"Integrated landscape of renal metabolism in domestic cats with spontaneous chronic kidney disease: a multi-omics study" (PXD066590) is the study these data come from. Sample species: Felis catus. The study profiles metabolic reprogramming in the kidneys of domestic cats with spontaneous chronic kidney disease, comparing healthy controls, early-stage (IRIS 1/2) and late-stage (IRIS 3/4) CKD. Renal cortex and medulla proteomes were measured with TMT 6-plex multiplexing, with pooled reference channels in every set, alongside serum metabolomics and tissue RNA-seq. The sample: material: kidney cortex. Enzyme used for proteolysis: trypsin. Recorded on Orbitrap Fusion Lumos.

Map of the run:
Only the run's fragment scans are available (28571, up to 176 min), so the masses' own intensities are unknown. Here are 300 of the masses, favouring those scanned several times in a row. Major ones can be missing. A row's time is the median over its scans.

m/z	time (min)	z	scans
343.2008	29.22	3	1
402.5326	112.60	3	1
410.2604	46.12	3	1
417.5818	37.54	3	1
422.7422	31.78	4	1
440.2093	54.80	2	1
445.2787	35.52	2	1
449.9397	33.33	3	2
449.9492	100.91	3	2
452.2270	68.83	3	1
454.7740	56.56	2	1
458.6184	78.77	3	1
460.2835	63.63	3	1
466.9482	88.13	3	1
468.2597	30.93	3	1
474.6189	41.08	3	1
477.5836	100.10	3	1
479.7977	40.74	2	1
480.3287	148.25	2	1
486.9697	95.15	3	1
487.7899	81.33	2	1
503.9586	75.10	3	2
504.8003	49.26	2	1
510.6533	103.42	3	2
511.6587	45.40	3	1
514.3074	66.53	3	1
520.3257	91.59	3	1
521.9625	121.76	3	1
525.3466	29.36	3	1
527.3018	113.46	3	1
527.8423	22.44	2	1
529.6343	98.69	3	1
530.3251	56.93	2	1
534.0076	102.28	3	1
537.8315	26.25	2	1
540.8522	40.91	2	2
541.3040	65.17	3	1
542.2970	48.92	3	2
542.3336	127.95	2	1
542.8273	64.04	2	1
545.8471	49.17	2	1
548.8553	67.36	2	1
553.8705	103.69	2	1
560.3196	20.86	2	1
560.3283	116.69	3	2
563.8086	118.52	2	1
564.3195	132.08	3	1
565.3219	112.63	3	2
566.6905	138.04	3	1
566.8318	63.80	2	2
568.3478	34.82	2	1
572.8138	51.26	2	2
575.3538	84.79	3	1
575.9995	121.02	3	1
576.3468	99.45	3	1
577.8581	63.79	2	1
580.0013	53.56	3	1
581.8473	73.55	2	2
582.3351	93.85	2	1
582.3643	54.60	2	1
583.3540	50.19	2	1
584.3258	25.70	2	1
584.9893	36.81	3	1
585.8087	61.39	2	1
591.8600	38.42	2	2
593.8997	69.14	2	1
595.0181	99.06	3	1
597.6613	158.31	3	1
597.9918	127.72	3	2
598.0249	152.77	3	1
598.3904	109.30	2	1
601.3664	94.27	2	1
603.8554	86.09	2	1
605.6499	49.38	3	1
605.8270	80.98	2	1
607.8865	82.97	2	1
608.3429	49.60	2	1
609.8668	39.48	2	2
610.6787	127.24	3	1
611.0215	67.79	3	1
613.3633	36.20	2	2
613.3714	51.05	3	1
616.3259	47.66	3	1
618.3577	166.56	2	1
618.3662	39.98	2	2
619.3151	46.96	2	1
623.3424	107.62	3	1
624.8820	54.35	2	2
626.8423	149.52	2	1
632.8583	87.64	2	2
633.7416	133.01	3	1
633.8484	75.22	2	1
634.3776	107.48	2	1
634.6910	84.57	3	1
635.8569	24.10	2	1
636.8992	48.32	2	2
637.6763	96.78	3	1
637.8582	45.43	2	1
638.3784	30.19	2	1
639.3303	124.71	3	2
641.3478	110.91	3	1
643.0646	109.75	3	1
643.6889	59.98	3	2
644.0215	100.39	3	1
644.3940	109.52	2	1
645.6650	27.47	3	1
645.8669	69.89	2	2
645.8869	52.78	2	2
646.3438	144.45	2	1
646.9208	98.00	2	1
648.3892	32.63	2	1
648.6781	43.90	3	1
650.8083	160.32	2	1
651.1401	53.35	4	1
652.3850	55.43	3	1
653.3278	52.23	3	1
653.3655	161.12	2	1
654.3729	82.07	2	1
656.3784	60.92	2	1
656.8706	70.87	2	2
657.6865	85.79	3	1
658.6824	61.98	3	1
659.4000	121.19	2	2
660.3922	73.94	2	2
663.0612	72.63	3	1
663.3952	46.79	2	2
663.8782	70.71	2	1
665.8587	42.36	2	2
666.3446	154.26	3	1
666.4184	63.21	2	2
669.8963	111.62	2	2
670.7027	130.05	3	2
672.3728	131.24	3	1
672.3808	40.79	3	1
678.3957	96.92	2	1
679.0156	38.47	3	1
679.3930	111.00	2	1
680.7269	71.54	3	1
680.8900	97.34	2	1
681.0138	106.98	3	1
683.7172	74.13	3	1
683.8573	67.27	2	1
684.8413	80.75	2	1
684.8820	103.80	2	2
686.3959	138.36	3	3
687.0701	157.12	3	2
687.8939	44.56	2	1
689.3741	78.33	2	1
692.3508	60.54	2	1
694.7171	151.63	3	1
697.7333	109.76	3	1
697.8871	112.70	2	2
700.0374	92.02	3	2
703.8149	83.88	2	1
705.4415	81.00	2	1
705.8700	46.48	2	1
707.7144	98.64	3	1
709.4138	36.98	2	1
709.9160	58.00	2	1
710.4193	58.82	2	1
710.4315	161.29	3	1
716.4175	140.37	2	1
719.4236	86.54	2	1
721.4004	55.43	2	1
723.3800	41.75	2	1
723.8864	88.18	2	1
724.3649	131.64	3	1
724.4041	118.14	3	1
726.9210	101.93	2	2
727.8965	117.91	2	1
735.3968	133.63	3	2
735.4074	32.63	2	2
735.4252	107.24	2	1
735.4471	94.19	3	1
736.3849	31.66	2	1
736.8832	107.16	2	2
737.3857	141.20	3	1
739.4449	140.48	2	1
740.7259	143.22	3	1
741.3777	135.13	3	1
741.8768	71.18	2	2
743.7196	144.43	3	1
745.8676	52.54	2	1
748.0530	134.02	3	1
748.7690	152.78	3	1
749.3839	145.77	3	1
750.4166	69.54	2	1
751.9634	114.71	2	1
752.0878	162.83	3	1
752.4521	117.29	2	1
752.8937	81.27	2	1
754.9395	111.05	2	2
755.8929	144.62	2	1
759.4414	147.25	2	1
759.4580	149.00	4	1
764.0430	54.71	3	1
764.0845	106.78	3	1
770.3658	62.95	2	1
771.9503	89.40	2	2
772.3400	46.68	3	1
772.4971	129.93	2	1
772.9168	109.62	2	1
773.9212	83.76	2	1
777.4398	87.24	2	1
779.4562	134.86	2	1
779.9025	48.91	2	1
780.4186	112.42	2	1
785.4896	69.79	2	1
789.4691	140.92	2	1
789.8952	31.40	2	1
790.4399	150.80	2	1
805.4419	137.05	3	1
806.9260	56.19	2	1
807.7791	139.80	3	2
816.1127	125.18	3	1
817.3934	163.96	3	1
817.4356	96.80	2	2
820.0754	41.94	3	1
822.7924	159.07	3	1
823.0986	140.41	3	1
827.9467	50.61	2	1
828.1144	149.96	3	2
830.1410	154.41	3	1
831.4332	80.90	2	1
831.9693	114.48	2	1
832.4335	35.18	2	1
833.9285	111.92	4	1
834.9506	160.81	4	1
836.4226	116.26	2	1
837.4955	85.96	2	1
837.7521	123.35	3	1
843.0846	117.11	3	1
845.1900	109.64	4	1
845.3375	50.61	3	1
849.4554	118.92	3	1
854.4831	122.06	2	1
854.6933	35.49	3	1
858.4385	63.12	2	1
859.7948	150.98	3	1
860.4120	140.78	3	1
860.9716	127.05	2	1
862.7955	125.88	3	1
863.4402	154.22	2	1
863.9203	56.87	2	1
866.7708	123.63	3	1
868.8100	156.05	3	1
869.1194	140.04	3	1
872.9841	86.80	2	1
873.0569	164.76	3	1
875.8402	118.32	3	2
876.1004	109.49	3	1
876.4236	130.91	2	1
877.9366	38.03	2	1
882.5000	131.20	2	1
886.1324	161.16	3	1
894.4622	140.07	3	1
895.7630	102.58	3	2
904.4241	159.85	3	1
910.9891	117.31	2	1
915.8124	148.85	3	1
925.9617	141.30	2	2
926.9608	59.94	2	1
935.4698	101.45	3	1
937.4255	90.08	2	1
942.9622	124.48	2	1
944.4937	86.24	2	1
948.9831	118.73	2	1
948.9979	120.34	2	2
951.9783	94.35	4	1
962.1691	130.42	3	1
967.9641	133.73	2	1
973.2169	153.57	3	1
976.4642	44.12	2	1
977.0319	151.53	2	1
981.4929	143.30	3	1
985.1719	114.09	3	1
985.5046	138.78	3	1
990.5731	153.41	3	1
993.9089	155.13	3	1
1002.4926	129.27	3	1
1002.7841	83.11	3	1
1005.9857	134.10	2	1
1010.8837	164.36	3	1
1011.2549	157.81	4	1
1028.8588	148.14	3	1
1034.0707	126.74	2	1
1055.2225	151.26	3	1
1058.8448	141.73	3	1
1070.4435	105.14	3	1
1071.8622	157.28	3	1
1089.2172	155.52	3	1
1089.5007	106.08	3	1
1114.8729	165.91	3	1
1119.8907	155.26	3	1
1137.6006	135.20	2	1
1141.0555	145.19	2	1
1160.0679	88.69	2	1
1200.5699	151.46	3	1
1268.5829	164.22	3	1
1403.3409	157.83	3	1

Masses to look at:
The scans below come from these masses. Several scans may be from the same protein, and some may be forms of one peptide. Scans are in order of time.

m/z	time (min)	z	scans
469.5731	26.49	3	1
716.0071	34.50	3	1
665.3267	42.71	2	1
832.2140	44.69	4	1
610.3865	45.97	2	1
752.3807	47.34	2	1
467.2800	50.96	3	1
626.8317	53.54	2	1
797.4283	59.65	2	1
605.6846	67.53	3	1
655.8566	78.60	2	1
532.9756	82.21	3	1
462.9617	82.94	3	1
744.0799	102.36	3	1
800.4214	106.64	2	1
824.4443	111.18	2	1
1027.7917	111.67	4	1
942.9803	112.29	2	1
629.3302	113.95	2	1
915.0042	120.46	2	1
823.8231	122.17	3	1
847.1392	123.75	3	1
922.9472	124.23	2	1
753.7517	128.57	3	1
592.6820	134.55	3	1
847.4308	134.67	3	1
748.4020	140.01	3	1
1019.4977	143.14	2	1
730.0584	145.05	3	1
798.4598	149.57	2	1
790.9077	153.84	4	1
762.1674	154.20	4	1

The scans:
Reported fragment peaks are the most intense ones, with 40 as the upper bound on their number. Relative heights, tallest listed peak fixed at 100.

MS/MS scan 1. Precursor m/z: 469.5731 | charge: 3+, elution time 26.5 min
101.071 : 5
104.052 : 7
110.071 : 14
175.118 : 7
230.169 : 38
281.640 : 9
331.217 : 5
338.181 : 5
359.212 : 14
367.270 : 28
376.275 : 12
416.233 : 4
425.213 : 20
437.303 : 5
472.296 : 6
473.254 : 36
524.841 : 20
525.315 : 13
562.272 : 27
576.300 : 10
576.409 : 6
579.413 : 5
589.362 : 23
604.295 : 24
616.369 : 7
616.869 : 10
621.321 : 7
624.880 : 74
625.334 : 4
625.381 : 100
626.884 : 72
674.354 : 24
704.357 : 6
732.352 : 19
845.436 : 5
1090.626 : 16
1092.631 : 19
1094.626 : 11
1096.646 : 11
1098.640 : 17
Matched peaks:
- 175.118: y1
- 338.181: y2
- 425.213: y3
- 562.272: y4
- 281.640: y4 2+
- 416.233: b2
- 473.254: b3
- 604.295: b4
- 732.352: b5
- 845.436: b6
- 576.300: a4
- 704.357: a5
- 101.071: Imm-Q
- 104.052: Imm-M
- 110.071: Imm-H
- 230.169: whole tag
Best hit: [TMT6plex]-DAGMQLHSYR [0.75]

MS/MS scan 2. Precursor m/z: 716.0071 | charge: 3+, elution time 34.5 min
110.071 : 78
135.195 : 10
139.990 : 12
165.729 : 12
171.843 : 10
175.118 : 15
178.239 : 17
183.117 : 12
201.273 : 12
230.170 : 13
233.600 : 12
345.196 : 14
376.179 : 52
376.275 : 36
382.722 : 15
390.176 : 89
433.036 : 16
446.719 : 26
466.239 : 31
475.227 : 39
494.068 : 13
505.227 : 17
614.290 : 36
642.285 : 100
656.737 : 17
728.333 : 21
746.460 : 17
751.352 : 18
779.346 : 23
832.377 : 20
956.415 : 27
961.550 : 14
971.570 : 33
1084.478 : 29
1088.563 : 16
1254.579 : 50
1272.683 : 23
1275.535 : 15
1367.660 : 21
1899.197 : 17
Matched peaks:
- 175.118: y1
- 466.239: y3
- 728.333: y5
- 956.415: y7
- 1084.478: y8
- 1254.579: y10
- 1367.660: y11
- 345.196: b1
- 505.227: b2
- 642.285: b3
- 779.346: b4
- 390.176: b4 2+
- 446.719: b5 2+
- 475.227: b6 2+
- 832.377: b12-NH3 2+
- 614.290: a3
- 751.352: a4
- 110.071: Imm-H
- 230.170: whole tag
Best hit: [TMT6plex]-DC[Carbamidomethyl]HHLGIQNNFDYQR [0.99]

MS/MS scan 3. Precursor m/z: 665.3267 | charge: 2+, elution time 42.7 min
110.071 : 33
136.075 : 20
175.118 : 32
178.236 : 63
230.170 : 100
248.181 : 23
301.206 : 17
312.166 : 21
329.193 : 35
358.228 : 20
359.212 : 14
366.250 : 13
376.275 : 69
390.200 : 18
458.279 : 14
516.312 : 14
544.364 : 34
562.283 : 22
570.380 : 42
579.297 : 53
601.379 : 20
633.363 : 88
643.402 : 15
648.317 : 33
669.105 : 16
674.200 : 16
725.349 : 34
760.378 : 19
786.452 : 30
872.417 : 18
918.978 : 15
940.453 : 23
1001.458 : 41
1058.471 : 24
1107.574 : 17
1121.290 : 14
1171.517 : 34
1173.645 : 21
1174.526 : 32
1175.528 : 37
Matched peaks:
- 175.118: y1
- 329.193: y3
- 940.453: y8
- 390.200: b1
- 562.283: b3
- 725.349: b4
- 872.417: b5
- 1001.458: b6
- 1058.471: b7
- 312.166: y3-NH3
- 136.075: Imm-Y
- 230.170: whole tag
Best hit: [TMT6plex]-C[Carbamidomethyl]TAYFEGPR [0.99]

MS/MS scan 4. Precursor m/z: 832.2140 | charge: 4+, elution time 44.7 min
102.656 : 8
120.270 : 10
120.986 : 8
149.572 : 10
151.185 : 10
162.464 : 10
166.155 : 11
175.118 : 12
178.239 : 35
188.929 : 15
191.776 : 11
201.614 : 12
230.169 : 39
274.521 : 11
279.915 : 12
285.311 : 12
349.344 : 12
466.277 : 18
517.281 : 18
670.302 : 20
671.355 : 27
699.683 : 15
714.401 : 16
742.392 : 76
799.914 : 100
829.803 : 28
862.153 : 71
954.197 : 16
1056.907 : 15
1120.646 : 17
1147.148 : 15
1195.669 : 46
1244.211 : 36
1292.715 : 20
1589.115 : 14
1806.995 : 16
Matched peaks:
- 175.118: y1
- 466.277: y4
- 1147.148: y17 2+
- 1195.669: y18 2+
- 1244.211: y19 2+
- 829.803: y19 3+
- 1292.715: y20 2+
- 862.153: y20 3+
- 517.281: b3
- 671.355: b5
- 742.392: b6
- 954.197: b22 3+
- 714.401: a6
- 230.169: whole tag
Best hit: [TMT6plex]-SEAPGAPPPSEK[TMT6plex]PVGELGSQEK[TMT6plex]PPPR [0.90]

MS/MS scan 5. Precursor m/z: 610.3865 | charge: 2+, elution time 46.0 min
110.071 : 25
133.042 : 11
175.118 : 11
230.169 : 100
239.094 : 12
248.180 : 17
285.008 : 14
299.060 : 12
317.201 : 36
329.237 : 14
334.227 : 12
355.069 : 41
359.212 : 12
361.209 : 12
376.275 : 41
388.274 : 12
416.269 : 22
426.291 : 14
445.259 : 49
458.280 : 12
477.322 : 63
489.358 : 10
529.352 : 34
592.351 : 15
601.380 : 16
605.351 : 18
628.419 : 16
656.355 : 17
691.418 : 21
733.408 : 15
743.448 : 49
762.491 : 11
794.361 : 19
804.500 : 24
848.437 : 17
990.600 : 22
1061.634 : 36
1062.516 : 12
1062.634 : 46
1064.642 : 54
Matched peaks:
- 376.275: y1
- 477.322: y2
- 592.351: y3
- 691.418: y4
- 804.500: y5
- 317.201: b1
- 416.269: b2
- 529.352: b3
- 628.419: b4
- 743.448: b5
- 388.274: a2
- 601.380: precursor-H2O 2+
- 230.169: whole tag
Best hit: [TMT6plex]-SVIVDTK[TMT6plex] [0.98]

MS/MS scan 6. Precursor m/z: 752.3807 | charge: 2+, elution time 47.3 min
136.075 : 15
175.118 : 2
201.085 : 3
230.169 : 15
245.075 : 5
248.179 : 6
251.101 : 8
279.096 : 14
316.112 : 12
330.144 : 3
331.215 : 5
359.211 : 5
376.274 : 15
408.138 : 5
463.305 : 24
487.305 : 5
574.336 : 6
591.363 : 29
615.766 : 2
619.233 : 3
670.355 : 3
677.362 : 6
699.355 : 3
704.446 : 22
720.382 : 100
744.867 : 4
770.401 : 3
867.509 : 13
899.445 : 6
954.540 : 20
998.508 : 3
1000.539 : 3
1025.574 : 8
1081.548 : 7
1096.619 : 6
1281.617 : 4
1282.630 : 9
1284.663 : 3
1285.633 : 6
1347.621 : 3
Matched peaks:
- 376.274: y1
- 463.305: y2
- 591.363: y3
- 704.446: y4
- 867.509: y5
- 954.540: y6
- 1025.574: y7
- 1096.619: y8
- 279.096: b2
- 408.138: b3
- 574.336: y3-NH3
- 619.233: b6-H2O
- 251.101: a2
- 201.085: int. EA
- 245.075: int. DE
- 316.112: int. DEA
- 136.075: Imm-Y
- 230.169: whole tag
Best hit: YDEAASYIQSK[TMT6plex] [0.99]

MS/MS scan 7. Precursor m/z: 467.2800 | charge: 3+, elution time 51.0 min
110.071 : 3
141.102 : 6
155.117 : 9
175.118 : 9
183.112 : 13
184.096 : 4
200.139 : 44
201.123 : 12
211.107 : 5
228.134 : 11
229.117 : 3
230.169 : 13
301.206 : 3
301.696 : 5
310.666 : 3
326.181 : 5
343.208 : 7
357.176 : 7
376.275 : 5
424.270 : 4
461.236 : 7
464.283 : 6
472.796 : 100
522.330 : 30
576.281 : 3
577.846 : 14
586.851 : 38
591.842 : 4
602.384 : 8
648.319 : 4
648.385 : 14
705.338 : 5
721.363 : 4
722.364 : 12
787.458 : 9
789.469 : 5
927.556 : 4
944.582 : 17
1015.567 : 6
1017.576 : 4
Matched peaks:
- 175.118: y1
- 343.208: y3
- 424.270: y5 2+
- 944.582: y6
- 472.796: y6 2+
- 522.330: y7 2+
- 586.851: y8 2+
- 228.134: b2
- 357.176: b3
- 577.846: b8 2+
- 326.181: y3-NH3
- 927.556: y6-NH3
- 464.283: y6-NH3 2+
- 211.107: b2-NH3
- 200.139: a2
- 201.123: int. EV-CO
- 229.117: int. EV
- 602.384: int. PFK[TMT6plex]
- 230.169: whole tag
Best hit: NIEVPFK[TMT6plex]PAR [0.99]

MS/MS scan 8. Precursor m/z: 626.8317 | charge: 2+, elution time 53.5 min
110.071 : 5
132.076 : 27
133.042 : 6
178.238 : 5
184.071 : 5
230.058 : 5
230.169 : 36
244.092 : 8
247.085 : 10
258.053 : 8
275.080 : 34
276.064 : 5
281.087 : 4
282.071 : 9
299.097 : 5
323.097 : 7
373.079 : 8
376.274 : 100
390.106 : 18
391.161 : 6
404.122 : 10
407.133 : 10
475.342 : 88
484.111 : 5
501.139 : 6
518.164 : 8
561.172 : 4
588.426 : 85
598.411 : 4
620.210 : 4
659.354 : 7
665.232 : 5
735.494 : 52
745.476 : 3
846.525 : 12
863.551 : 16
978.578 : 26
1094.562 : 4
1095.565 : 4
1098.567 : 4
Matched peaks:
- 376.274: y1
- 475.342: y2
- 588.426: y3
- 735.494: y4
- 863.551: y5
- 978.578: y6
- 275.080: b2
- 390.106: b3
- 518.164: b4
- 665.232: b5
- 846.525: y5-NH3
- 258.053: b2-NH3
- 373.079: b3-NH3
- 501.139: b4-NH3
- 247.085: a2
- 244.092: int. DQ
- 276.064: int. C[Carbamidomethyl]D
- 391.161: int. DQF
- 404.122: int. C[Carbamidomethyl]DQ
- 133.042: Imm-C(cam)
- 230.169: whole tag
Best hit: NC[Carbamidomethyl]DQFLVK[TMT6plex] [0.99]

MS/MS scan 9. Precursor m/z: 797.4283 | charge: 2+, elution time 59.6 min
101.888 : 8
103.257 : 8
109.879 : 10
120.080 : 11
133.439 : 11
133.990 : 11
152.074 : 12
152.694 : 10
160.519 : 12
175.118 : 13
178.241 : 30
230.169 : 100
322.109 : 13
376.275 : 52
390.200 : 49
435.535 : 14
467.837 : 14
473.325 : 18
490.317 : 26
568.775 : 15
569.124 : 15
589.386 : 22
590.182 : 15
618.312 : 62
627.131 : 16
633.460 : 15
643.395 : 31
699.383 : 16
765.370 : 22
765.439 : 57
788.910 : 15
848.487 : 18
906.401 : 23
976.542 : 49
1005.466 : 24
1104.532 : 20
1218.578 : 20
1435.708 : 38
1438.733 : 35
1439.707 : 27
Matched peaks:
- 376.275: y1
- 490.317: y2
- 589.386: y3
- 848.487: y5
- 976.542: y7
- 390.200: b1
- 618.312: b3
- 906.401: b6
- 1005.466: b7
- 1104.532: b8
- 1218.578: b9
- 788.910: precursor-NH3 2+
- 230.169: whole tag
Best hit: [TMT6plex]-C[Carbamidomethyl]LDGAC[Carbamidomethyl]VVNK[TMT6plex] [0.99]

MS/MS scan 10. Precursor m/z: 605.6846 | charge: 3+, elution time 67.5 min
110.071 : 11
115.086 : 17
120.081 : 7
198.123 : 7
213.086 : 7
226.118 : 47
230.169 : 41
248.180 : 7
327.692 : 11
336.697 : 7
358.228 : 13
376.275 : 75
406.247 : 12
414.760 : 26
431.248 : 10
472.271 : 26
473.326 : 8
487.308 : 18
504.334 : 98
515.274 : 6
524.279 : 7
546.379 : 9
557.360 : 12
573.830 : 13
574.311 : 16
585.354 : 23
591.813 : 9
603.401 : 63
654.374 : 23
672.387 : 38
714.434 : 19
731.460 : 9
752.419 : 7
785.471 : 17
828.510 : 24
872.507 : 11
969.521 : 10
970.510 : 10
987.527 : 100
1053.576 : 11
Matched peaks:
- 376.275: y1
- 504.334: y2
- 603.401: y3
- 731.460: y4
- 828.510: y5
- 414.760: y5 2+
- 358.228: b1
- 472.271: b2
- 585.354: b3
- 672.387: b4
- 785.471: b5
- 872.507: b6
- 987.527: b7
- 487.308: y2-NH3
- 714.434: y4-NH3
- 406.247: y5-NH3 2+
- 654.374: b4-H2O
- 969.521: b7-H2O
- 970.510: b7-NH3
- 557.360: a3
- 198.123: int. PQ-CO
- 213.086: int. DP
- 226.118: int. PQ
- 230.169: whole tag
Best hit: [TMT6plex]-QNLSLSDPQVQK[TMT6plex] [0.99]

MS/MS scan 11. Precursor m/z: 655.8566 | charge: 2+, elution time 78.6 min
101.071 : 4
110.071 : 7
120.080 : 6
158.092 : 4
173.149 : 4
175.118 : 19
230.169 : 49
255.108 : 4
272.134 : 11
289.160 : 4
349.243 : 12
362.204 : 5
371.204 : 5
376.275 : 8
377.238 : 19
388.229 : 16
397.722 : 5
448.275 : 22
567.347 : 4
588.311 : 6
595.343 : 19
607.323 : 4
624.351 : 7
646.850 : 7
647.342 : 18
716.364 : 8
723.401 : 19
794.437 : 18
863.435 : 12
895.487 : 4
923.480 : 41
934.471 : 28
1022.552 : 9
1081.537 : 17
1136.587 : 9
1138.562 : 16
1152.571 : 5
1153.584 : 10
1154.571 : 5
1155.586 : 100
Matched peaks:
- 175.118: y1
- 289.160: y2
- 388.229: y3
- 588.311: y5
- 716.364: y6
- 863.435: y7
- 934.471: y8
- 377.238: b1
- 448.275: b2
- 595.343: b3
- 723.401: b4
- 794.437: b5
- 923.480: b6
- 1022.552: b7
- 1136.587: b8
- 158.092: y1-NH3
- 272.134: y2-NH3
- 371.204: y3-NH3
- 349.243: a1
- 567.347: a3
- 895.487: a6
- 646.850: precursor-H2O 2+
- 647.342: precursor-NH3 2+
- 101.071: Imm-Q
- 120.080: Imm-F
- 230.169: whole tag
Best hit: [TMT6plex]-FAFQAEVNR [0.99]

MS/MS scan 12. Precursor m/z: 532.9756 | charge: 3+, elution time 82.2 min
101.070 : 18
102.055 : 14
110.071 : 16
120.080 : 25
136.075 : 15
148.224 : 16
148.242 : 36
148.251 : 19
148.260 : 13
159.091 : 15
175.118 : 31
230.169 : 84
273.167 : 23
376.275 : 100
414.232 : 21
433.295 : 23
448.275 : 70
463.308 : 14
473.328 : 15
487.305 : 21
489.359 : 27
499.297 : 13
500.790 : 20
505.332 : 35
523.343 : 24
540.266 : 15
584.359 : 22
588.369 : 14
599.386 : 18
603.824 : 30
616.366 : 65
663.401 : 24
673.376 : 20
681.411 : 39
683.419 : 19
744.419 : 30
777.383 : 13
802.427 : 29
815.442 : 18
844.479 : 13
Matched peaks:
- 376.275: y1
- 523.343: y2
- 681.411: y4
- 448.275: b2
- 616.366: b4
- 744.419: b5
- 505.332: y2-H2O
- 663.401: y4-H2O
- 588.369: a4
- 101.070: Imm-Q
- 120.080: Imm-F
- 230.169: whole tag
Best hit: [TMT6plex]-AFPAQTAGTFK[TMT6plex] [0.99]

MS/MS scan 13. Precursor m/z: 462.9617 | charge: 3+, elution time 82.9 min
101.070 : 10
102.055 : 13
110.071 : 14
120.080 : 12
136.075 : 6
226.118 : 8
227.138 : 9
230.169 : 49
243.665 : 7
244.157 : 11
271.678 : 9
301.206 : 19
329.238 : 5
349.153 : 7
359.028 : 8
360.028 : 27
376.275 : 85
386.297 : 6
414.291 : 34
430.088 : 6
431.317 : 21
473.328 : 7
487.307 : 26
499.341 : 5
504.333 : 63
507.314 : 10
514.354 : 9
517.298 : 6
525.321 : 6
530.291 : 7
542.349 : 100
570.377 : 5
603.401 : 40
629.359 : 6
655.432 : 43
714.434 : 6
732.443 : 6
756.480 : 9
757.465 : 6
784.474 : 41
Matched peaks:
- 376.275: y1
- 504.333: y2
- 603.401: y3
- 732.443: y4
- 301.206: b1
- 414.291: b2
- 542.349: b3
- 655.432: b4
- 784.474: b5
- 244.157: y2-NH3 2+
- 714.434: y4-H2O
- 525.321: b3-NH3
- 386.297: a2
- 514.354: a3
- 756.480: a5
- 101.070: Imm-Q
- 102.055: Imm-E
- 230.169: whole tag
Best hit: [TMT6plex]-ALQLEVQK[TMT6plex] [0.99]

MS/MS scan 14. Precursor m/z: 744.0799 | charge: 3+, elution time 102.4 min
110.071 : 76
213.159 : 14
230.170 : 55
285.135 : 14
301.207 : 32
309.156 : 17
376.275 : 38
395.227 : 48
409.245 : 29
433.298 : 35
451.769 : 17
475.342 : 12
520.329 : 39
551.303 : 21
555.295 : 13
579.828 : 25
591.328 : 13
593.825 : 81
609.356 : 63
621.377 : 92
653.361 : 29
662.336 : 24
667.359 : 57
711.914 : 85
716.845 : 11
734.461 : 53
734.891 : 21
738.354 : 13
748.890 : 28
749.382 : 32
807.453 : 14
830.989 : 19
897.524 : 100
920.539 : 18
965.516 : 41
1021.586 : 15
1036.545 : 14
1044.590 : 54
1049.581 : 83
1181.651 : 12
Matched peaks:
- 376.275: y1
- 433.298: y2
- 520.329: y3
- 621.377: y4
- 734.461: y5
- 897.524: y6
- 1044.590: y7
- 1181.651: y8
- 591.328: y8 2+
- 965.516: y15 2+
- 301.207: b1
- 609.356: b4
- 807.453: b6
- 920.539: b7
- 1049.581: b8
- 593.825: b9 2+
- 667.359: b10 2+
- 748.890: b11 2+
- 1021.586: a8
- 285.135: int. HF
- 309.156: int. PPN
- 110.071: Imm-H
- 230.170: whole tag
Best hit: [TMT6plex]-APPNPTLEHFYLTSGK[TMT6plex] [0.99]

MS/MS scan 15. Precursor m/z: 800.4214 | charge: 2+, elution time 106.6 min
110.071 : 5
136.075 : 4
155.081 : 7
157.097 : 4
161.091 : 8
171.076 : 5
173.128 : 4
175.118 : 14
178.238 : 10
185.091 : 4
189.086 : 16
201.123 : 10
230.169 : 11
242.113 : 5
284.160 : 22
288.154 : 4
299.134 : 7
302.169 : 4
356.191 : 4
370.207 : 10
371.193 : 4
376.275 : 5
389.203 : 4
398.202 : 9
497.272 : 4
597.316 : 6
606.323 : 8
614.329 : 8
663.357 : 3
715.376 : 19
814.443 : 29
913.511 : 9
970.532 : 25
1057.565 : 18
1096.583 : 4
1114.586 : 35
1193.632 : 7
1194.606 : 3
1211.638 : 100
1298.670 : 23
Matched peaks:
- 175.118: y1
- 614.329: y4
- 715.376: y5
- 814.443: y6
- 913.511: y7
- 970.532: y8
- 1057.565: y9
- 1114.586: y10
- 1211.638: y11
- 606.323: y11 2+
- 1298.670: y12
- 189.086: b2
- 302.169: b3
- 389.203: b4
- 1096.583: y10-H2O
- 1193.632: y11-H2O
- 1194.606: y11-NH3
- 597.316: y11-H2O 2+
- 171.076: b2-H2O
- 284.160: b3-H2O
- 371.193: b4-H2O
- 161.091: a2
- 155.081: int. PG
- 157.097: int. GV
- 173.128: int. SL-CO
- 185.091: int. SP
- 201.123: int. SL
- 242.113: int. SPG
- 288.154: int. SLS
- 299.134: int. PGSG
- 398.202: int. PGSGV
- 497.272: int. PGSGVV
- 136.075: Imm-Y
Best hit: TSLSPGSGVVTYYLR [0.99]

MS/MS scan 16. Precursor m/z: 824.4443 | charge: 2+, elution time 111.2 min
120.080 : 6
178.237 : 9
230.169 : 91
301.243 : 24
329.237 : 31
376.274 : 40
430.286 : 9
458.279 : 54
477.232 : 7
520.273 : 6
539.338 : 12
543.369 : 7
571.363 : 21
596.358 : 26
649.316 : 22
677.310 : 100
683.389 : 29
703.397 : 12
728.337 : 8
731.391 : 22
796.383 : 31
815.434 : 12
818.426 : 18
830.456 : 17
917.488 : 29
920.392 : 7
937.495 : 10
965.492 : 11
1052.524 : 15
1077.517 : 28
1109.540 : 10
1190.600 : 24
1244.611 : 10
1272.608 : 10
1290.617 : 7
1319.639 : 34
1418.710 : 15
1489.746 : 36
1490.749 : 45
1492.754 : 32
Matched peaks:
- 376.274: y1
- 539.338: y2
- 596.358: y3
- 683.389: y4
- 830.456: y5
- 917.488: y6
- 1077.517: y7
- 1190.600: y8
- 1319.639: y9
- 329.237: b1
- 458.279: b2
- 571.363: b3
- 731.391: b4
- 818.426: b5
- 965.492: b6
- 1052.524: b7
- 1109.540: b8
- 1272.608: b9
- 301.243: a1
- 430.286: a2
- 543.369: a3
- 703.397: a4
- 937.495: a6
- 1244.611: a9
- 815.434: precursor-H2O 2+
- 120.080: Imm-F
- 230.169: whole tag
Best hit: [TMT6plex]-VELC[Carbamidomethyl]SFSGYK[TMT6plex] [0.99]

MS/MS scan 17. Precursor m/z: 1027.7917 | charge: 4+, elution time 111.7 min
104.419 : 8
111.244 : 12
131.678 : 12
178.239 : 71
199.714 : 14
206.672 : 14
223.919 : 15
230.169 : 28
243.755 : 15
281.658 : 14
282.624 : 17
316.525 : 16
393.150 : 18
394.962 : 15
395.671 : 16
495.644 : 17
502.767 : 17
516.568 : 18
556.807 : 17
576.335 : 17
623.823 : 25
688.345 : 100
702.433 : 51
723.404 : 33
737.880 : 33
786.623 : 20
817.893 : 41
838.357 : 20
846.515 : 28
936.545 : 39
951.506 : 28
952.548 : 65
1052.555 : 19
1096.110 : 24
Matched peaks:
- 702.433: y5
- 936.545: y7
- 846.515: y12 2+
- 952.548: y14 2+
- 1096.110: y16 2+
- 576.335: b3
- 723.404: b4
- 951.506: b6
- 1052.555: b7
- 623.823: b9 2+
- 688.345: b10 2+
- 737.880: b11 2+
- 817.893: b12 2+
- 230.169: whole tag
Best hit: [TMT6plex]-AFQFVETHGEVC[Carbamidomethyl]PANWTPDSPTIK[TMT6plex]PHPAASK[TMT6plex] selected as M+1 [0.90]

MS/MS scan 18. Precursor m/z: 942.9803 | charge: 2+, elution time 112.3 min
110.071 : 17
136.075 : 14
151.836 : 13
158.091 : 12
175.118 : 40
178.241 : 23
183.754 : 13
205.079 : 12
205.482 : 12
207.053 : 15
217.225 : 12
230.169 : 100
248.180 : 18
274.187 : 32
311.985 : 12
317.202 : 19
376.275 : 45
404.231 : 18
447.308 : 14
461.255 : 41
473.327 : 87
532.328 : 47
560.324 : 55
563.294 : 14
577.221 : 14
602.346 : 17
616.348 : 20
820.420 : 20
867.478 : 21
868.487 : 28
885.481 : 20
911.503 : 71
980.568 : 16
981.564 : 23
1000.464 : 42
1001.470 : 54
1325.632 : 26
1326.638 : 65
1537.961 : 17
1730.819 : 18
Matched peaks:
- 175.118: y1
- 274.187: y2
- 1000.464: y8
- 1325.632: y11
- 317.202: b1
- 404.231: b2
- 461.255: b3
- 560.324: b4
- 885.481: b7
- 158.091: y1-NH3
- 867.478: b7-H2O
- 532.328: a4
- 136.075: Imm-Y
- 230.169: whole tag
Best hit: [TMT6plex]-SSGVPIDGFYTEEVR [0.99]

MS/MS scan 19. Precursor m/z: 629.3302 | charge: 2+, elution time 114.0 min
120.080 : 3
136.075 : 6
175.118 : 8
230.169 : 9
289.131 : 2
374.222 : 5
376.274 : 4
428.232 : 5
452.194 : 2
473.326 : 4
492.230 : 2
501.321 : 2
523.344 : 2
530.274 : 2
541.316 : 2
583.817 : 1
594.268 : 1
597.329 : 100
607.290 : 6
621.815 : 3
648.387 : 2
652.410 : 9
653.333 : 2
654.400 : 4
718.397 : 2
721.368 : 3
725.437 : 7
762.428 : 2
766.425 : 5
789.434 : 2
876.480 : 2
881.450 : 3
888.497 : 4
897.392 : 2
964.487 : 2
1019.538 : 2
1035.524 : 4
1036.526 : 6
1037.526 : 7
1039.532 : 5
Matched peaks:
- 175.118: y1
- 766.425: y6
- 881.450: y7
- 492.230: b2
- 718.397: b4
- 789.434: b5
- 289.131: y2-NH3
- 452.194: y3-NH3
- 428.232: b2-CH4SO
- 541.316: b3-CH4SO
- 654.400: b4-CH4SO
- 725.437: b5-CH4SO
- 888.497: b6-CH4SO
- 1019.538: b7-CH4SO
- 597.329: precursor-CH4SO 2+
- 136.075: Imm-Y
- 230.169: whole tag
Best hit: [TMT6plex]-M[Oxidation]DILAYMR [0.90]

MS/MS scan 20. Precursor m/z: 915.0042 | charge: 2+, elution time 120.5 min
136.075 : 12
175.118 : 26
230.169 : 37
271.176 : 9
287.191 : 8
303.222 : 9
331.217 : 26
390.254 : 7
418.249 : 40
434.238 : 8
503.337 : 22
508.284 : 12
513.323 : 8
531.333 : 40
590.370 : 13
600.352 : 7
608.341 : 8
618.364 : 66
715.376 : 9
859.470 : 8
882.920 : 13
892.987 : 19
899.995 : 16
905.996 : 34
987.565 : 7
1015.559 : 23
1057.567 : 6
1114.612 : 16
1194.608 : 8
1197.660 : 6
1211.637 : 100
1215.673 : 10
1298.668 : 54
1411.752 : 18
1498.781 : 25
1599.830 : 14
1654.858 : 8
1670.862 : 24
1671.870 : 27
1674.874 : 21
Against scan 15, this peptide measures about 229.17 Da heavier. Recurring here: scan 15's y1, y5, y9, y11 and y12. Moved by the same mass: scan 15's b2 to 418.249, b3 to 531.333, b4 to 618.364.
Matched peaks:
- 175.118: y1
- 715.376: y5
- 1057.567: y9
- 1211.637: y11
- 1298.668: y12
- 1411.752: y13
- 1498.781: y14
- 331.217: b1
- 418.249: b2
- 531.333: b3
- 618.364: b4
- 859.470: b7
- 1015.559: b9
- 1215.673: b11
- 271.176: y2-NH3
- 434.238: y3-NH3
- 1194.608: y11-NH3
- 513.323: b3-H2O
- 600.352: b4-H2O
- 1197.660: b11-H2O
- 303.222: a1
- 390.254: a2
- 503.337: a3
- 590.370: a4
- 987.565: a9
- 905.996: precursor-H2O 2+
- 136.075: Imm-Y
- 230.169: whole tag
Best hit: [TMT6plex]-TSLSPGSGVVTYYLR [0.99]

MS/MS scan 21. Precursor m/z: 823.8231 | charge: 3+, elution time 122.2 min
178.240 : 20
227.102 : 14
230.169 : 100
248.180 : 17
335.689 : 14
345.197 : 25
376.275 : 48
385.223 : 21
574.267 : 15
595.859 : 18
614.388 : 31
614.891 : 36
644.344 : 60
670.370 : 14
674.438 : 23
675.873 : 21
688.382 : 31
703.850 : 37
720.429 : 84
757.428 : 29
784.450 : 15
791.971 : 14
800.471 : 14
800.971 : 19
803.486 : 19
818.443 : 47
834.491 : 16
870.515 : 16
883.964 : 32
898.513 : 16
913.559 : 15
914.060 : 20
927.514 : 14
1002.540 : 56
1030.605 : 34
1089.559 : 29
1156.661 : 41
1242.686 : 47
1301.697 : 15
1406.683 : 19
Matched peaks:
- 376.275: y1
- 674.438: y4
- 803.486: y5
- 1030.605: y7
- 1242.686: y9
- 800.471: y10 2+
- 913.559: y12 2+
- 345.197: b1
- 644.344: b4
- 757.428: b5
- 870.515: b6
- 614.388: b7 2+
- 720.429: b9 2+
- 784.450: b10 2+
- 898.513: b12 2+
- 230.169: whole tag
- 614.891: b7 2+ isotope
- 800.971: y10 2+ isotope
- 914.060: y12 2+ isotope
Best hit: [TMT6plex]-DAIDLIK[TMT6plex]PDQVEGIQK[TMT6plex] [0.99]

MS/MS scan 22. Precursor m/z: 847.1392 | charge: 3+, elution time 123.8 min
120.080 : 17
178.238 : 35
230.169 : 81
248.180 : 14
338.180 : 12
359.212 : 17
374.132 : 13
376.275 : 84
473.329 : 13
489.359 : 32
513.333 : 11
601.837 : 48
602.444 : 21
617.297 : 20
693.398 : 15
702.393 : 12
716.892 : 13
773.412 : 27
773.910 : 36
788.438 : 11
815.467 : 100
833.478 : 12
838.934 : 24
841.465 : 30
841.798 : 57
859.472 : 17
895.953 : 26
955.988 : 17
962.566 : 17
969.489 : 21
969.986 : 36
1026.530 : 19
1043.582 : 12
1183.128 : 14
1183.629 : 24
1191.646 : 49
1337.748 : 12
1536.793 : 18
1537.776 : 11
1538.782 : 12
Matched peaks:
- 376.275: y1
- 489.359: y2
- 602.444: y3
- 1337.748: y9
- 359.212: b1
- 617.297: b3
- 601.837: b6 2+
- 773.412: b9 2+
- 838.934: b10 2+
- 895.953: b11 2+
- 969.489: b12 2+
- 841.465: precursor-NH3 3+
- 120.080: Imm-F
- 230.169: whole tag
- 773.910: b9 2+ isotope
- 841.798: precursor-NH3 3+ isotope
- 969.986: b12 2+ isotope
Best hit: [TMT6plex]-EEELK[TMT6plex]DTQNMNFLLK[TMT6plex] [0.99]

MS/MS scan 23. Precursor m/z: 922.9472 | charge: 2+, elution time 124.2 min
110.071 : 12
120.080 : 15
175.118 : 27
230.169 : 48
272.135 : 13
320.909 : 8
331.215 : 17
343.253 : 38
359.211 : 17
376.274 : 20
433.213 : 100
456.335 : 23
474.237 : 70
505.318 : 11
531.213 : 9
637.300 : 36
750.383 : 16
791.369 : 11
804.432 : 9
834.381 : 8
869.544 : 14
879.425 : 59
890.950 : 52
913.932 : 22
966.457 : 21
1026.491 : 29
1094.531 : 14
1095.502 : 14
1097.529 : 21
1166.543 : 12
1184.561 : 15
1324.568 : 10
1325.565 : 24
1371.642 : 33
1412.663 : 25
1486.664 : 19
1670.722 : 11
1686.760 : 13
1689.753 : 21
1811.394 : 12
Matched peaks:
- 175.118: y1
- 433.213: y4
- 966.457: y9
- 1095.502: y10
- 1371.642: y12
- 1486.664: y13
- 359.211: b1
- 474.237: b2
- 637.300: b3
- 750.383: b4
- 879.425: b5
- 1026.491: b6
- 1097.529: b7
- 1184.561: b8
- 1412.663: b10
- 272.135: y2-NH3
- 531.213: y5-NH3
- 1166.543: b8-H2O
- 331.215: a1
- 913.932: precursor-H2O 2+
- 120.080: Imm-F
- 230.169: whole tag
Best hit: [TMT6plex]-EDYIEFASLDGSNR [0.99]

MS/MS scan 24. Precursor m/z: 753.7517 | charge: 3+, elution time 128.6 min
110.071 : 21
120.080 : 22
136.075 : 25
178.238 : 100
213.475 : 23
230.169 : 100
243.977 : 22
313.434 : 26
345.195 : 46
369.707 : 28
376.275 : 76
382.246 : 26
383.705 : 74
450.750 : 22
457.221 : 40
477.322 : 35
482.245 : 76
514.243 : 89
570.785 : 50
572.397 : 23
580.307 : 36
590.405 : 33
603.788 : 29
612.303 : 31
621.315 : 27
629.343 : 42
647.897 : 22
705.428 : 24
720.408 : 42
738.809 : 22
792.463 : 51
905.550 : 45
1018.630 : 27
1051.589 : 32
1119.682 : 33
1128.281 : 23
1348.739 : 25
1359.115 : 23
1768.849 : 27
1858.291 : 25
Matched peaks:
- 376.275: y1
- 477.322: y2
- 590.405: y3
- 705.428: y4
- 792.463: y5
- 905.550: y6
- 1018.630: y7
- 1119.682: y8
- 345.195: b1
- 629.343: b5
- 383.705: b6 2+
- 457.221: b7 2+
- 514.243: b8 2+
- 570.785: b9 2+
- 621.315: b10 2+
- 572.397: y3-H2O
- 612.303: b10-H2O 2+
- 110.071: Imm-H
- 230.169: whole tag
Best hit: [TMT6plex]-N[Deamidated]GGLGHM[Oxidation]NITLLSDLTK[TMT6plex] [0.99]

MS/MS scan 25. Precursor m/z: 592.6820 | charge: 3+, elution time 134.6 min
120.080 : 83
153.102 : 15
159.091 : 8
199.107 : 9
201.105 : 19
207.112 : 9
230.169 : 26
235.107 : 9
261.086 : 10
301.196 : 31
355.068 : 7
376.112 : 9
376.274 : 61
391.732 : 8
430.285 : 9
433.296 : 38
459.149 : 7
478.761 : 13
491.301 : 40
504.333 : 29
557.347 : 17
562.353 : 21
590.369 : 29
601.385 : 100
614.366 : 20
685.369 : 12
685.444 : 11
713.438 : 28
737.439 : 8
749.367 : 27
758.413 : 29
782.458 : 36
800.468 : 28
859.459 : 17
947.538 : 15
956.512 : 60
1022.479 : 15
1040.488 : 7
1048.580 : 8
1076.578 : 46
Matched peaks:
- 376.274: y1
- 433.296: y2
- 504.333: y3
- 601.385: y4
- 301.196: y4 2+
- 557.347: b3
- 614.366: b4
- 713.438: b5
- 800.468: b6
- 947.538: b7
- 1076.578: b8
- 782.458: b6-H2O
- 685.444: a5
- 1048.580: a8
- 207.112: int. SF-CO
- 235.107: int. SF
- 120.080: Imm-F
- 230.169: whole tag
Best hit: [TMT6plex]-VLDGVSFEVPAGK[TMT6plex] [0.99]
Likely also present: [TMT6plex]-TVM[Oxidation]GDFGSFVDK[TMT6plex], charge 3, m/z 592.98; its peaks: b2 430.285, y2 491.301, y3 590.369, y4 737.439, b5 749.367, b8 1040.488

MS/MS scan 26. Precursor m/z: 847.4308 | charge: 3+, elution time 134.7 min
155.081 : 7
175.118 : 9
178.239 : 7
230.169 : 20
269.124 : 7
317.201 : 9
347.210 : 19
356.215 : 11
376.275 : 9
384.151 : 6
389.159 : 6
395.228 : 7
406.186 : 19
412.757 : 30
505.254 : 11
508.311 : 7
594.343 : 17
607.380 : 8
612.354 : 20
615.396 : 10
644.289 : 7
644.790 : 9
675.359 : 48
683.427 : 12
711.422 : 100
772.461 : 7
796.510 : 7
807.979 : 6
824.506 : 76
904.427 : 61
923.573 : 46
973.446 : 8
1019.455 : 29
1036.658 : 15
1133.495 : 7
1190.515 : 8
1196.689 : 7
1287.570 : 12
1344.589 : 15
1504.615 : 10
Matched peaks:
- 175.118: y1
- 406.186: y3
- 505.254: y4
- 675.359: y6
- 904.427: y9
- 1019.455: y10
- 1133.495: y11
- 1190.515: y12
- 1287.570: y13
- 644.289: y13 2+
- 1344.589: y14
- 1504.615: y15
- 317.201: b1
- 612.354: b4
- 711.422: b5
- 824.506: b6
- 923.573: b7
- 1036.658: b8
- 1196.689: b9
- 389.159: y3-NH3
- 594.343: b4-H2O
- 683.427: a5
- 796.510: a6
- 155.081: int. GP
- 269.124: int. PGN
- 384.151: int. PGNN[Deamidated]
- 395.228: int. PPTV
- 508.311: int. PPTVL
- 607.380: int. PPTVLV
- 230.169: whole tag
- 644.790: y13 2+ isotope
Best hit: [TMT6plex]-SPPTVLVIC[Carbamidomethyl]GPGNN[Deamidated]GGDGLVC[Carbamidomethyl]AR [0.99]

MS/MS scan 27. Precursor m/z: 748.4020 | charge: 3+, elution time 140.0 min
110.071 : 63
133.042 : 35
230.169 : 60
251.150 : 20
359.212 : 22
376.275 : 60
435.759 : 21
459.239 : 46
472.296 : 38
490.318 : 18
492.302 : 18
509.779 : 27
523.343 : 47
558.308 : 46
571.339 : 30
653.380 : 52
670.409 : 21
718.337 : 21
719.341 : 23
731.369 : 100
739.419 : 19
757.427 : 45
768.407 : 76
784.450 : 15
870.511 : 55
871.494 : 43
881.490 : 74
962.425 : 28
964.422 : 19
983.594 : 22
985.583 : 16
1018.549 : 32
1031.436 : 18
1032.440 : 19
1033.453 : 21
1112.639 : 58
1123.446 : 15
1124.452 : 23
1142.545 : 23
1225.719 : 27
Matched peaks:
- 376.275: y1
- 523.343: y2
- 670.409: y3
- 784.450: y4
- 871.494: y5
- 571.339: b3
- 731.369: b4
- 653.380: y3-NH3
- 1142.545: b9-H2O
- 133.042: Imm-C(cam)
- 230.169: whole tag
Best hit: [TMT6plex]-NNLC[Carbamidomethyl]PSGSTVISNFFK[TMT6plex] [0.90]
Likely also present: [TMT6plex]-ELPSTLLELHLDYNK[TMT6plex], charge 3, m/z 748.43; its peaks: b2 472.296, y2 490.318, b5 757.427, y4 768.407, b6 870.511, y5 881.490, b7 983.594, y6 1018.549, b8 1112.639, b9 1225.719

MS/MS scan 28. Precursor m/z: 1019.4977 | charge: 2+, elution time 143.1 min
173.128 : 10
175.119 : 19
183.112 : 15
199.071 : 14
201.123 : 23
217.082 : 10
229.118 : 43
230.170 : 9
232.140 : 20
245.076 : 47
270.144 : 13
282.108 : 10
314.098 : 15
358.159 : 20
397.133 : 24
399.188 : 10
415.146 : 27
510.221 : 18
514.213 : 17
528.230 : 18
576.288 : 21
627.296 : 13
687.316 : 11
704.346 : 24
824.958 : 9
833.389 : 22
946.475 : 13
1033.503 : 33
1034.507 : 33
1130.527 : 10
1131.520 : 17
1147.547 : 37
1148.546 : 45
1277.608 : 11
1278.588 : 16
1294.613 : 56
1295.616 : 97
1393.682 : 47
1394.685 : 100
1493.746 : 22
Matched peaks:
- 175.119: y1
- 232.140: y2
- 576.288: y5
- 704.346: y6
- 833.389: y7
- 946.475: y8
- 1033.503: y9
- 1147.547: y10
- 1294.613: y11
- 1393.682: y12
- 229.118: b2
- 358.159: b3
- 687.316: y6-NH3
- 1130.527: y10-NH3
- 528.230: b5-H2O
- 627.296: b6-H2O
- 201.123: a2
- 199.071: int. ES-H2O
- 217.082: int. ES
- 245.076: int. DE
- 1034.507: y9 isotope
- 1148.546: y10 isotope
Best hit: LDESTVVFNSLEQGTWGR [0.99]

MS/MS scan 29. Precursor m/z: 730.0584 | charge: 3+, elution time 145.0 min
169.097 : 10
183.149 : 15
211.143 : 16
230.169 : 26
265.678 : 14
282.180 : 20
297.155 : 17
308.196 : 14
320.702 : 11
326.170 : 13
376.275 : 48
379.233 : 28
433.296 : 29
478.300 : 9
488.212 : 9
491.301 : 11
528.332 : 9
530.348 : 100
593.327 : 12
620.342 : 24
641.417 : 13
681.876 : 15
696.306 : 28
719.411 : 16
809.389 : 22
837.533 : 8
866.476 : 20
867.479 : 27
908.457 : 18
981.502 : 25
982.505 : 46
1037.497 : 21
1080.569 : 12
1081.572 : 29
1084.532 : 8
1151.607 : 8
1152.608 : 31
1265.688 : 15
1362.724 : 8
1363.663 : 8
Matched peaks:
- 376.275: y1
- 433.296: y2
- 530.348: y3
- 265.678: y3 2+
- 488.212: b4
- 696.306: b6
- 809.389: b7
- 908.457: b8
- 1037.497: b9
- 681.876: y11-NH3 2+
- 297.155: int. PAQ
- 326.170: int. VEP
- 230.169: whole tag
Best hit: [Acetyl]-SNPFAHLVEPLDPAQPGK[TMT6plex] [0.90]

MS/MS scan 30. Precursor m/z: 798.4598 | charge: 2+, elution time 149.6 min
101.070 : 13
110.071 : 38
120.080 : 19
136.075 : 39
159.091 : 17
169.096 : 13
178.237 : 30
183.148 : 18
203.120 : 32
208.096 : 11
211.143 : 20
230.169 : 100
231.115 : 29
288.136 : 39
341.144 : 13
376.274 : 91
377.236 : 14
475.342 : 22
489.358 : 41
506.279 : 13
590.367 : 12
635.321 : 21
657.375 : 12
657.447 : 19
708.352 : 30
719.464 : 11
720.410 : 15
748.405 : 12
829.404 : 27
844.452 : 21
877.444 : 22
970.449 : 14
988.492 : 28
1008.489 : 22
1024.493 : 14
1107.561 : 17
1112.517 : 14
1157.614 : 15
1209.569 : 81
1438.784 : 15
Matched peaks:
- 376.274: y1
- 489.358: y2
- 719.464: y4
- 377.236: b1
- 506.279: b2
- 635.321: b3
- 748.405: b4
- 877.444: b5
- 1008.489: b6
- 1107.561: b7
- 720.410: a4
- 120.080: Imm-F
- 230.169: whole tag
Best hit: [TMT6plex]-FEELEMVLK[TMT6plex] [0.99]

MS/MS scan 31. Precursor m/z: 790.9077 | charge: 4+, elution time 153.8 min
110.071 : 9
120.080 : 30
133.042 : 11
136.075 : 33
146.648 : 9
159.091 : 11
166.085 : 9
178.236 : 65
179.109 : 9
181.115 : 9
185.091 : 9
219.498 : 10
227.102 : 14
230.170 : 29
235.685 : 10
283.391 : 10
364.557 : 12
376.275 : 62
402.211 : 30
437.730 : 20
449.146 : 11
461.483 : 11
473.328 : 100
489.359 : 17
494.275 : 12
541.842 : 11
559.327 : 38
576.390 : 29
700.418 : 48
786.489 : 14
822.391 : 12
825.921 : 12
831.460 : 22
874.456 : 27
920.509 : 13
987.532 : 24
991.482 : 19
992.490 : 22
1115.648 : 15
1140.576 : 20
Matched peaks:
- 376.275: y1
- 489.359: y2
- 576.390: y3
- 1115.648: y8
- 700.418: b5
- 831.460: b6
- 991.482: b7
- 786.489: y5-H2O
- 120.080: Imm-F
- 133.042: Imm-C(cam)
- 136.075: Imm-Y
- 230.170: whole tag
- 992.490: b7 isotope
Best hit: [TMT6plex]-ATIANMC[Carbamidomethyl]PEYGATAAFFPVDEVSIK[TMT6plex] [0.90]

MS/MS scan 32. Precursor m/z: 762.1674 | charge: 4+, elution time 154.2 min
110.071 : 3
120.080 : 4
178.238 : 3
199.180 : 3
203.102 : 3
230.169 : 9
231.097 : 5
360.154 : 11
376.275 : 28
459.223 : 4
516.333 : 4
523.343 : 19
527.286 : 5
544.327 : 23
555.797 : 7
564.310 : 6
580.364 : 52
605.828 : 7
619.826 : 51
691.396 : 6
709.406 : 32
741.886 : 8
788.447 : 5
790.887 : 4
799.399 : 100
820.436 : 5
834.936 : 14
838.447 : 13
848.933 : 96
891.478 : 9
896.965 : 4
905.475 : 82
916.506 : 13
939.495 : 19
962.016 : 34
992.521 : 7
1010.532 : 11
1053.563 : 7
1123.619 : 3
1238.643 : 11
Matched peaks:
- 376.275: y1
- 523.343: y2
- 580.364: y3
- 709.406: y4
- 838.447: y5
- 939.495: y6
- 1010.532: y7
- 1123.619: y8
- 891.478: y22 3+
- 544.327: b4
- 788.447: b6
- 916.506: b7
- 1053.563: b8
- 527.286: b8 2+
- 555.797: b9 2+
- 1238.643: b10
- 619.826: b10 2+
- 741.886: b12 2+
- 799.399: b13 2+
- 848.933: b14 2+
- 905.475: b15 2+
- 962.016: b16 2+
- 691.396: y4-H2O
- 820.436: y5-H2O
- 992.521: y7-H2O
- 790.887: b13-NH3 2+
- 896.965: b15-NH3 2+
- 516.333: a4
- 203.102: int. TE-CO
- 231.097: int. TE
- 360.154: int. PFD
- 459.223: int. PFDV
- 110.071: Imm-H
- 120.080: Imm-F
- 230.169: whole tag
Best hit: [TMT6plex]-GSGIPFQHGQPFDVLLIATEEGFK[TMT6plex] [0.99]

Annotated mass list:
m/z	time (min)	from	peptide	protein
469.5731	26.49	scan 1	[TMT6plex]-DAGMQLHSYR (uncertain)	-
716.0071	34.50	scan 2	[TMT6plex]-DC[Carbamidomethyl]HHLGIQNNFDYQR	SAMHD1
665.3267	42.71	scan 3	[TMT6plex]-C[Carbamidomethyl]TAYFEGPR	LRP1
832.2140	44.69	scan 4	[TMT6plex]-SEAPGAPPPSEK[TMT6plex]PVGELGSQEK[TMT6plex]PPPR	RCSD1
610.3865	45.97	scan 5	[TMT6plex]-SVIVDTK[TMT6plex]	LRP1
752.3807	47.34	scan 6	YDEAASYIQSK[TMT6plex]	GNAI2
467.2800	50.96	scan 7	NIEVPFK[TMT6plex]PAR	ACO1
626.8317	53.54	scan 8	NC[Carbamidomethyl]DQFLVK[TMT6plex]	ACO1
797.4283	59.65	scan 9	[TMT6plex]-C[Carbamidomethyl]LDGAC[Carbamidomethyl]VVNK[TMT6plex]	LRP1
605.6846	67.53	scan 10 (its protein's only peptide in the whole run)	[TMT6plex]-QNLSLSDPQVQK[TMT6plex]	CST6 (rests on one peptide)
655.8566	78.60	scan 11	[TMT6plex]-FAFQAEVNR	HSP90B1
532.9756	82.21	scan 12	[TMT6plex]-AFPAQTAGTFK[TMT6plex]	BAIAP2
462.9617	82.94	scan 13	[TMT6plex]-ALQLEVQK[TMT6plex]	a variant or close relative of KTN1
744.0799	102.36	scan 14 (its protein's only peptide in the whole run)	[TMT6plex]-APPNPTLEHFYLTSGK[TMT6plex]	CERS2 (rests on one peptide)
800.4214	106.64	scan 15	TSLSPGSGVVTYYLR	ACO1
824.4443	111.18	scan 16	[TMT6plex]-VELC[Carbamidomethyl]SFSGYK[TMT6plex]	RPL24
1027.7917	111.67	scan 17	[TMT6plex]-AFQFVETHGEVC[Carbamidomethyl]PANWTPDSPTIK[TMT6plex]PHPAASK[TMT6plex] selected as M+1	PRDX3
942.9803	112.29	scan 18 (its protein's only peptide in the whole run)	[TMT6plex]-SSGVPIDGFYTEEVR	NTPCR (rests on one peptide)
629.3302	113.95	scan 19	[TMT6plex]-M[Oxidation]DILAYMR	GPX3
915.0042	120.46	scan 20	[TMT6plex]-TSLSPGSGVVTYYLR	ACO1
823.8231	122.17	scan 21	[TMT6plex]-DAIDLIK[TMT6plex]PDQVEGIQK[TMT6plex]	KTN1
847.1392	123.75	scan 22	[TMT6plex]-EEELK[TMT6plex]DTQNMNFLLK[TMT6plex]	KTN1
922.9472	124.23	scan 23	[TMT6plex]-EDYIEFASLDGSNR	LRP1
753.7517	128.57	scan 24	[TMT6plex]-N[Deamidated]GGLGHM[Oxidation]NITLLSDLTK[TMT6plex]	PRDX3
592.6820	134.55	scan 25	[TMT6plex]-VLDGVSFEVPAGK[TMT6plex]	ABCB7
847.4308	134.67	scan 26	[TMT6plex]-SPPTVLVIC[Carbamidomethyl]GPGNN[Deamidated]GGDGLVC[Carbamidomethyl]AR	NAXE
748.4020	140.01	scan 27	[TMT6plex]-NNLC[Carbamidomethyl]PSGSTVISNFFK[TMT6plex]	CD81
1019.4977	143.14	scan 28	LDESTVVFNSLEQGTWGR	Galectin (A0ABI8AAP9)
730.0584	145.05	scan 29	[Acetyl]-SNPFAHLVEPLDPAQPGK[TMT6plex]	ACO1
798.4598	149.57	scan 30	[TMT6plex]-FEELEMVLK[TMT6plex]	KTN1
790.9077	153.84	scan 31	[TMT6plex]-ATIANMC[Carbamidomethyl]PEYGATAAFFPVDEVSIK[TMT6plex]	ACO1
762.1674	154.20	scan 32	[TMT6plex]-GSGIPFQHGQPFDVLLIATEEGFK[TMT6plex]	Galectin (A0ABI8AAP9)

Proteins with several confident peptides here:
- Scans 3, 5, 9 and 23: 4 peptides of EGF-like domain-containing protein (LRP1, A0ABI7YCZ1). These scans cover residues 3181-3187, 3210-3223, 4420-4428 and 4437-4446 of its 4634 residues.
- Scans 7, 8, 15, 20, 29 and 31: 5 peptides of Iron-responsive element-binding protein 1 (ACO1, A0ABI7X6T6). These scans cover residues 2-19, 49-56, 73-82, 294-318 and 502-516 of its 922 residues.
- Scans 13, 21, 22 and 30: 4 peptides of Ribosome receptor lysine/proline rich domain-containing protein (KTN1, A0ABI7YP03) or of its close relatives.
- Scans 17 and 24: 2 peptides of Thioredoxin-dependent peroxide reductase, mitochondrial (PRDX3, A0ABI7WRS3). These scans cover residues 151-167 and 219-249 of its 257 residues.
- Scans 28 and 32: 2 peptides of Galectin (A0ABI8AAP9). These scans cover residues 58-75 and 79-102 of its 166 residues.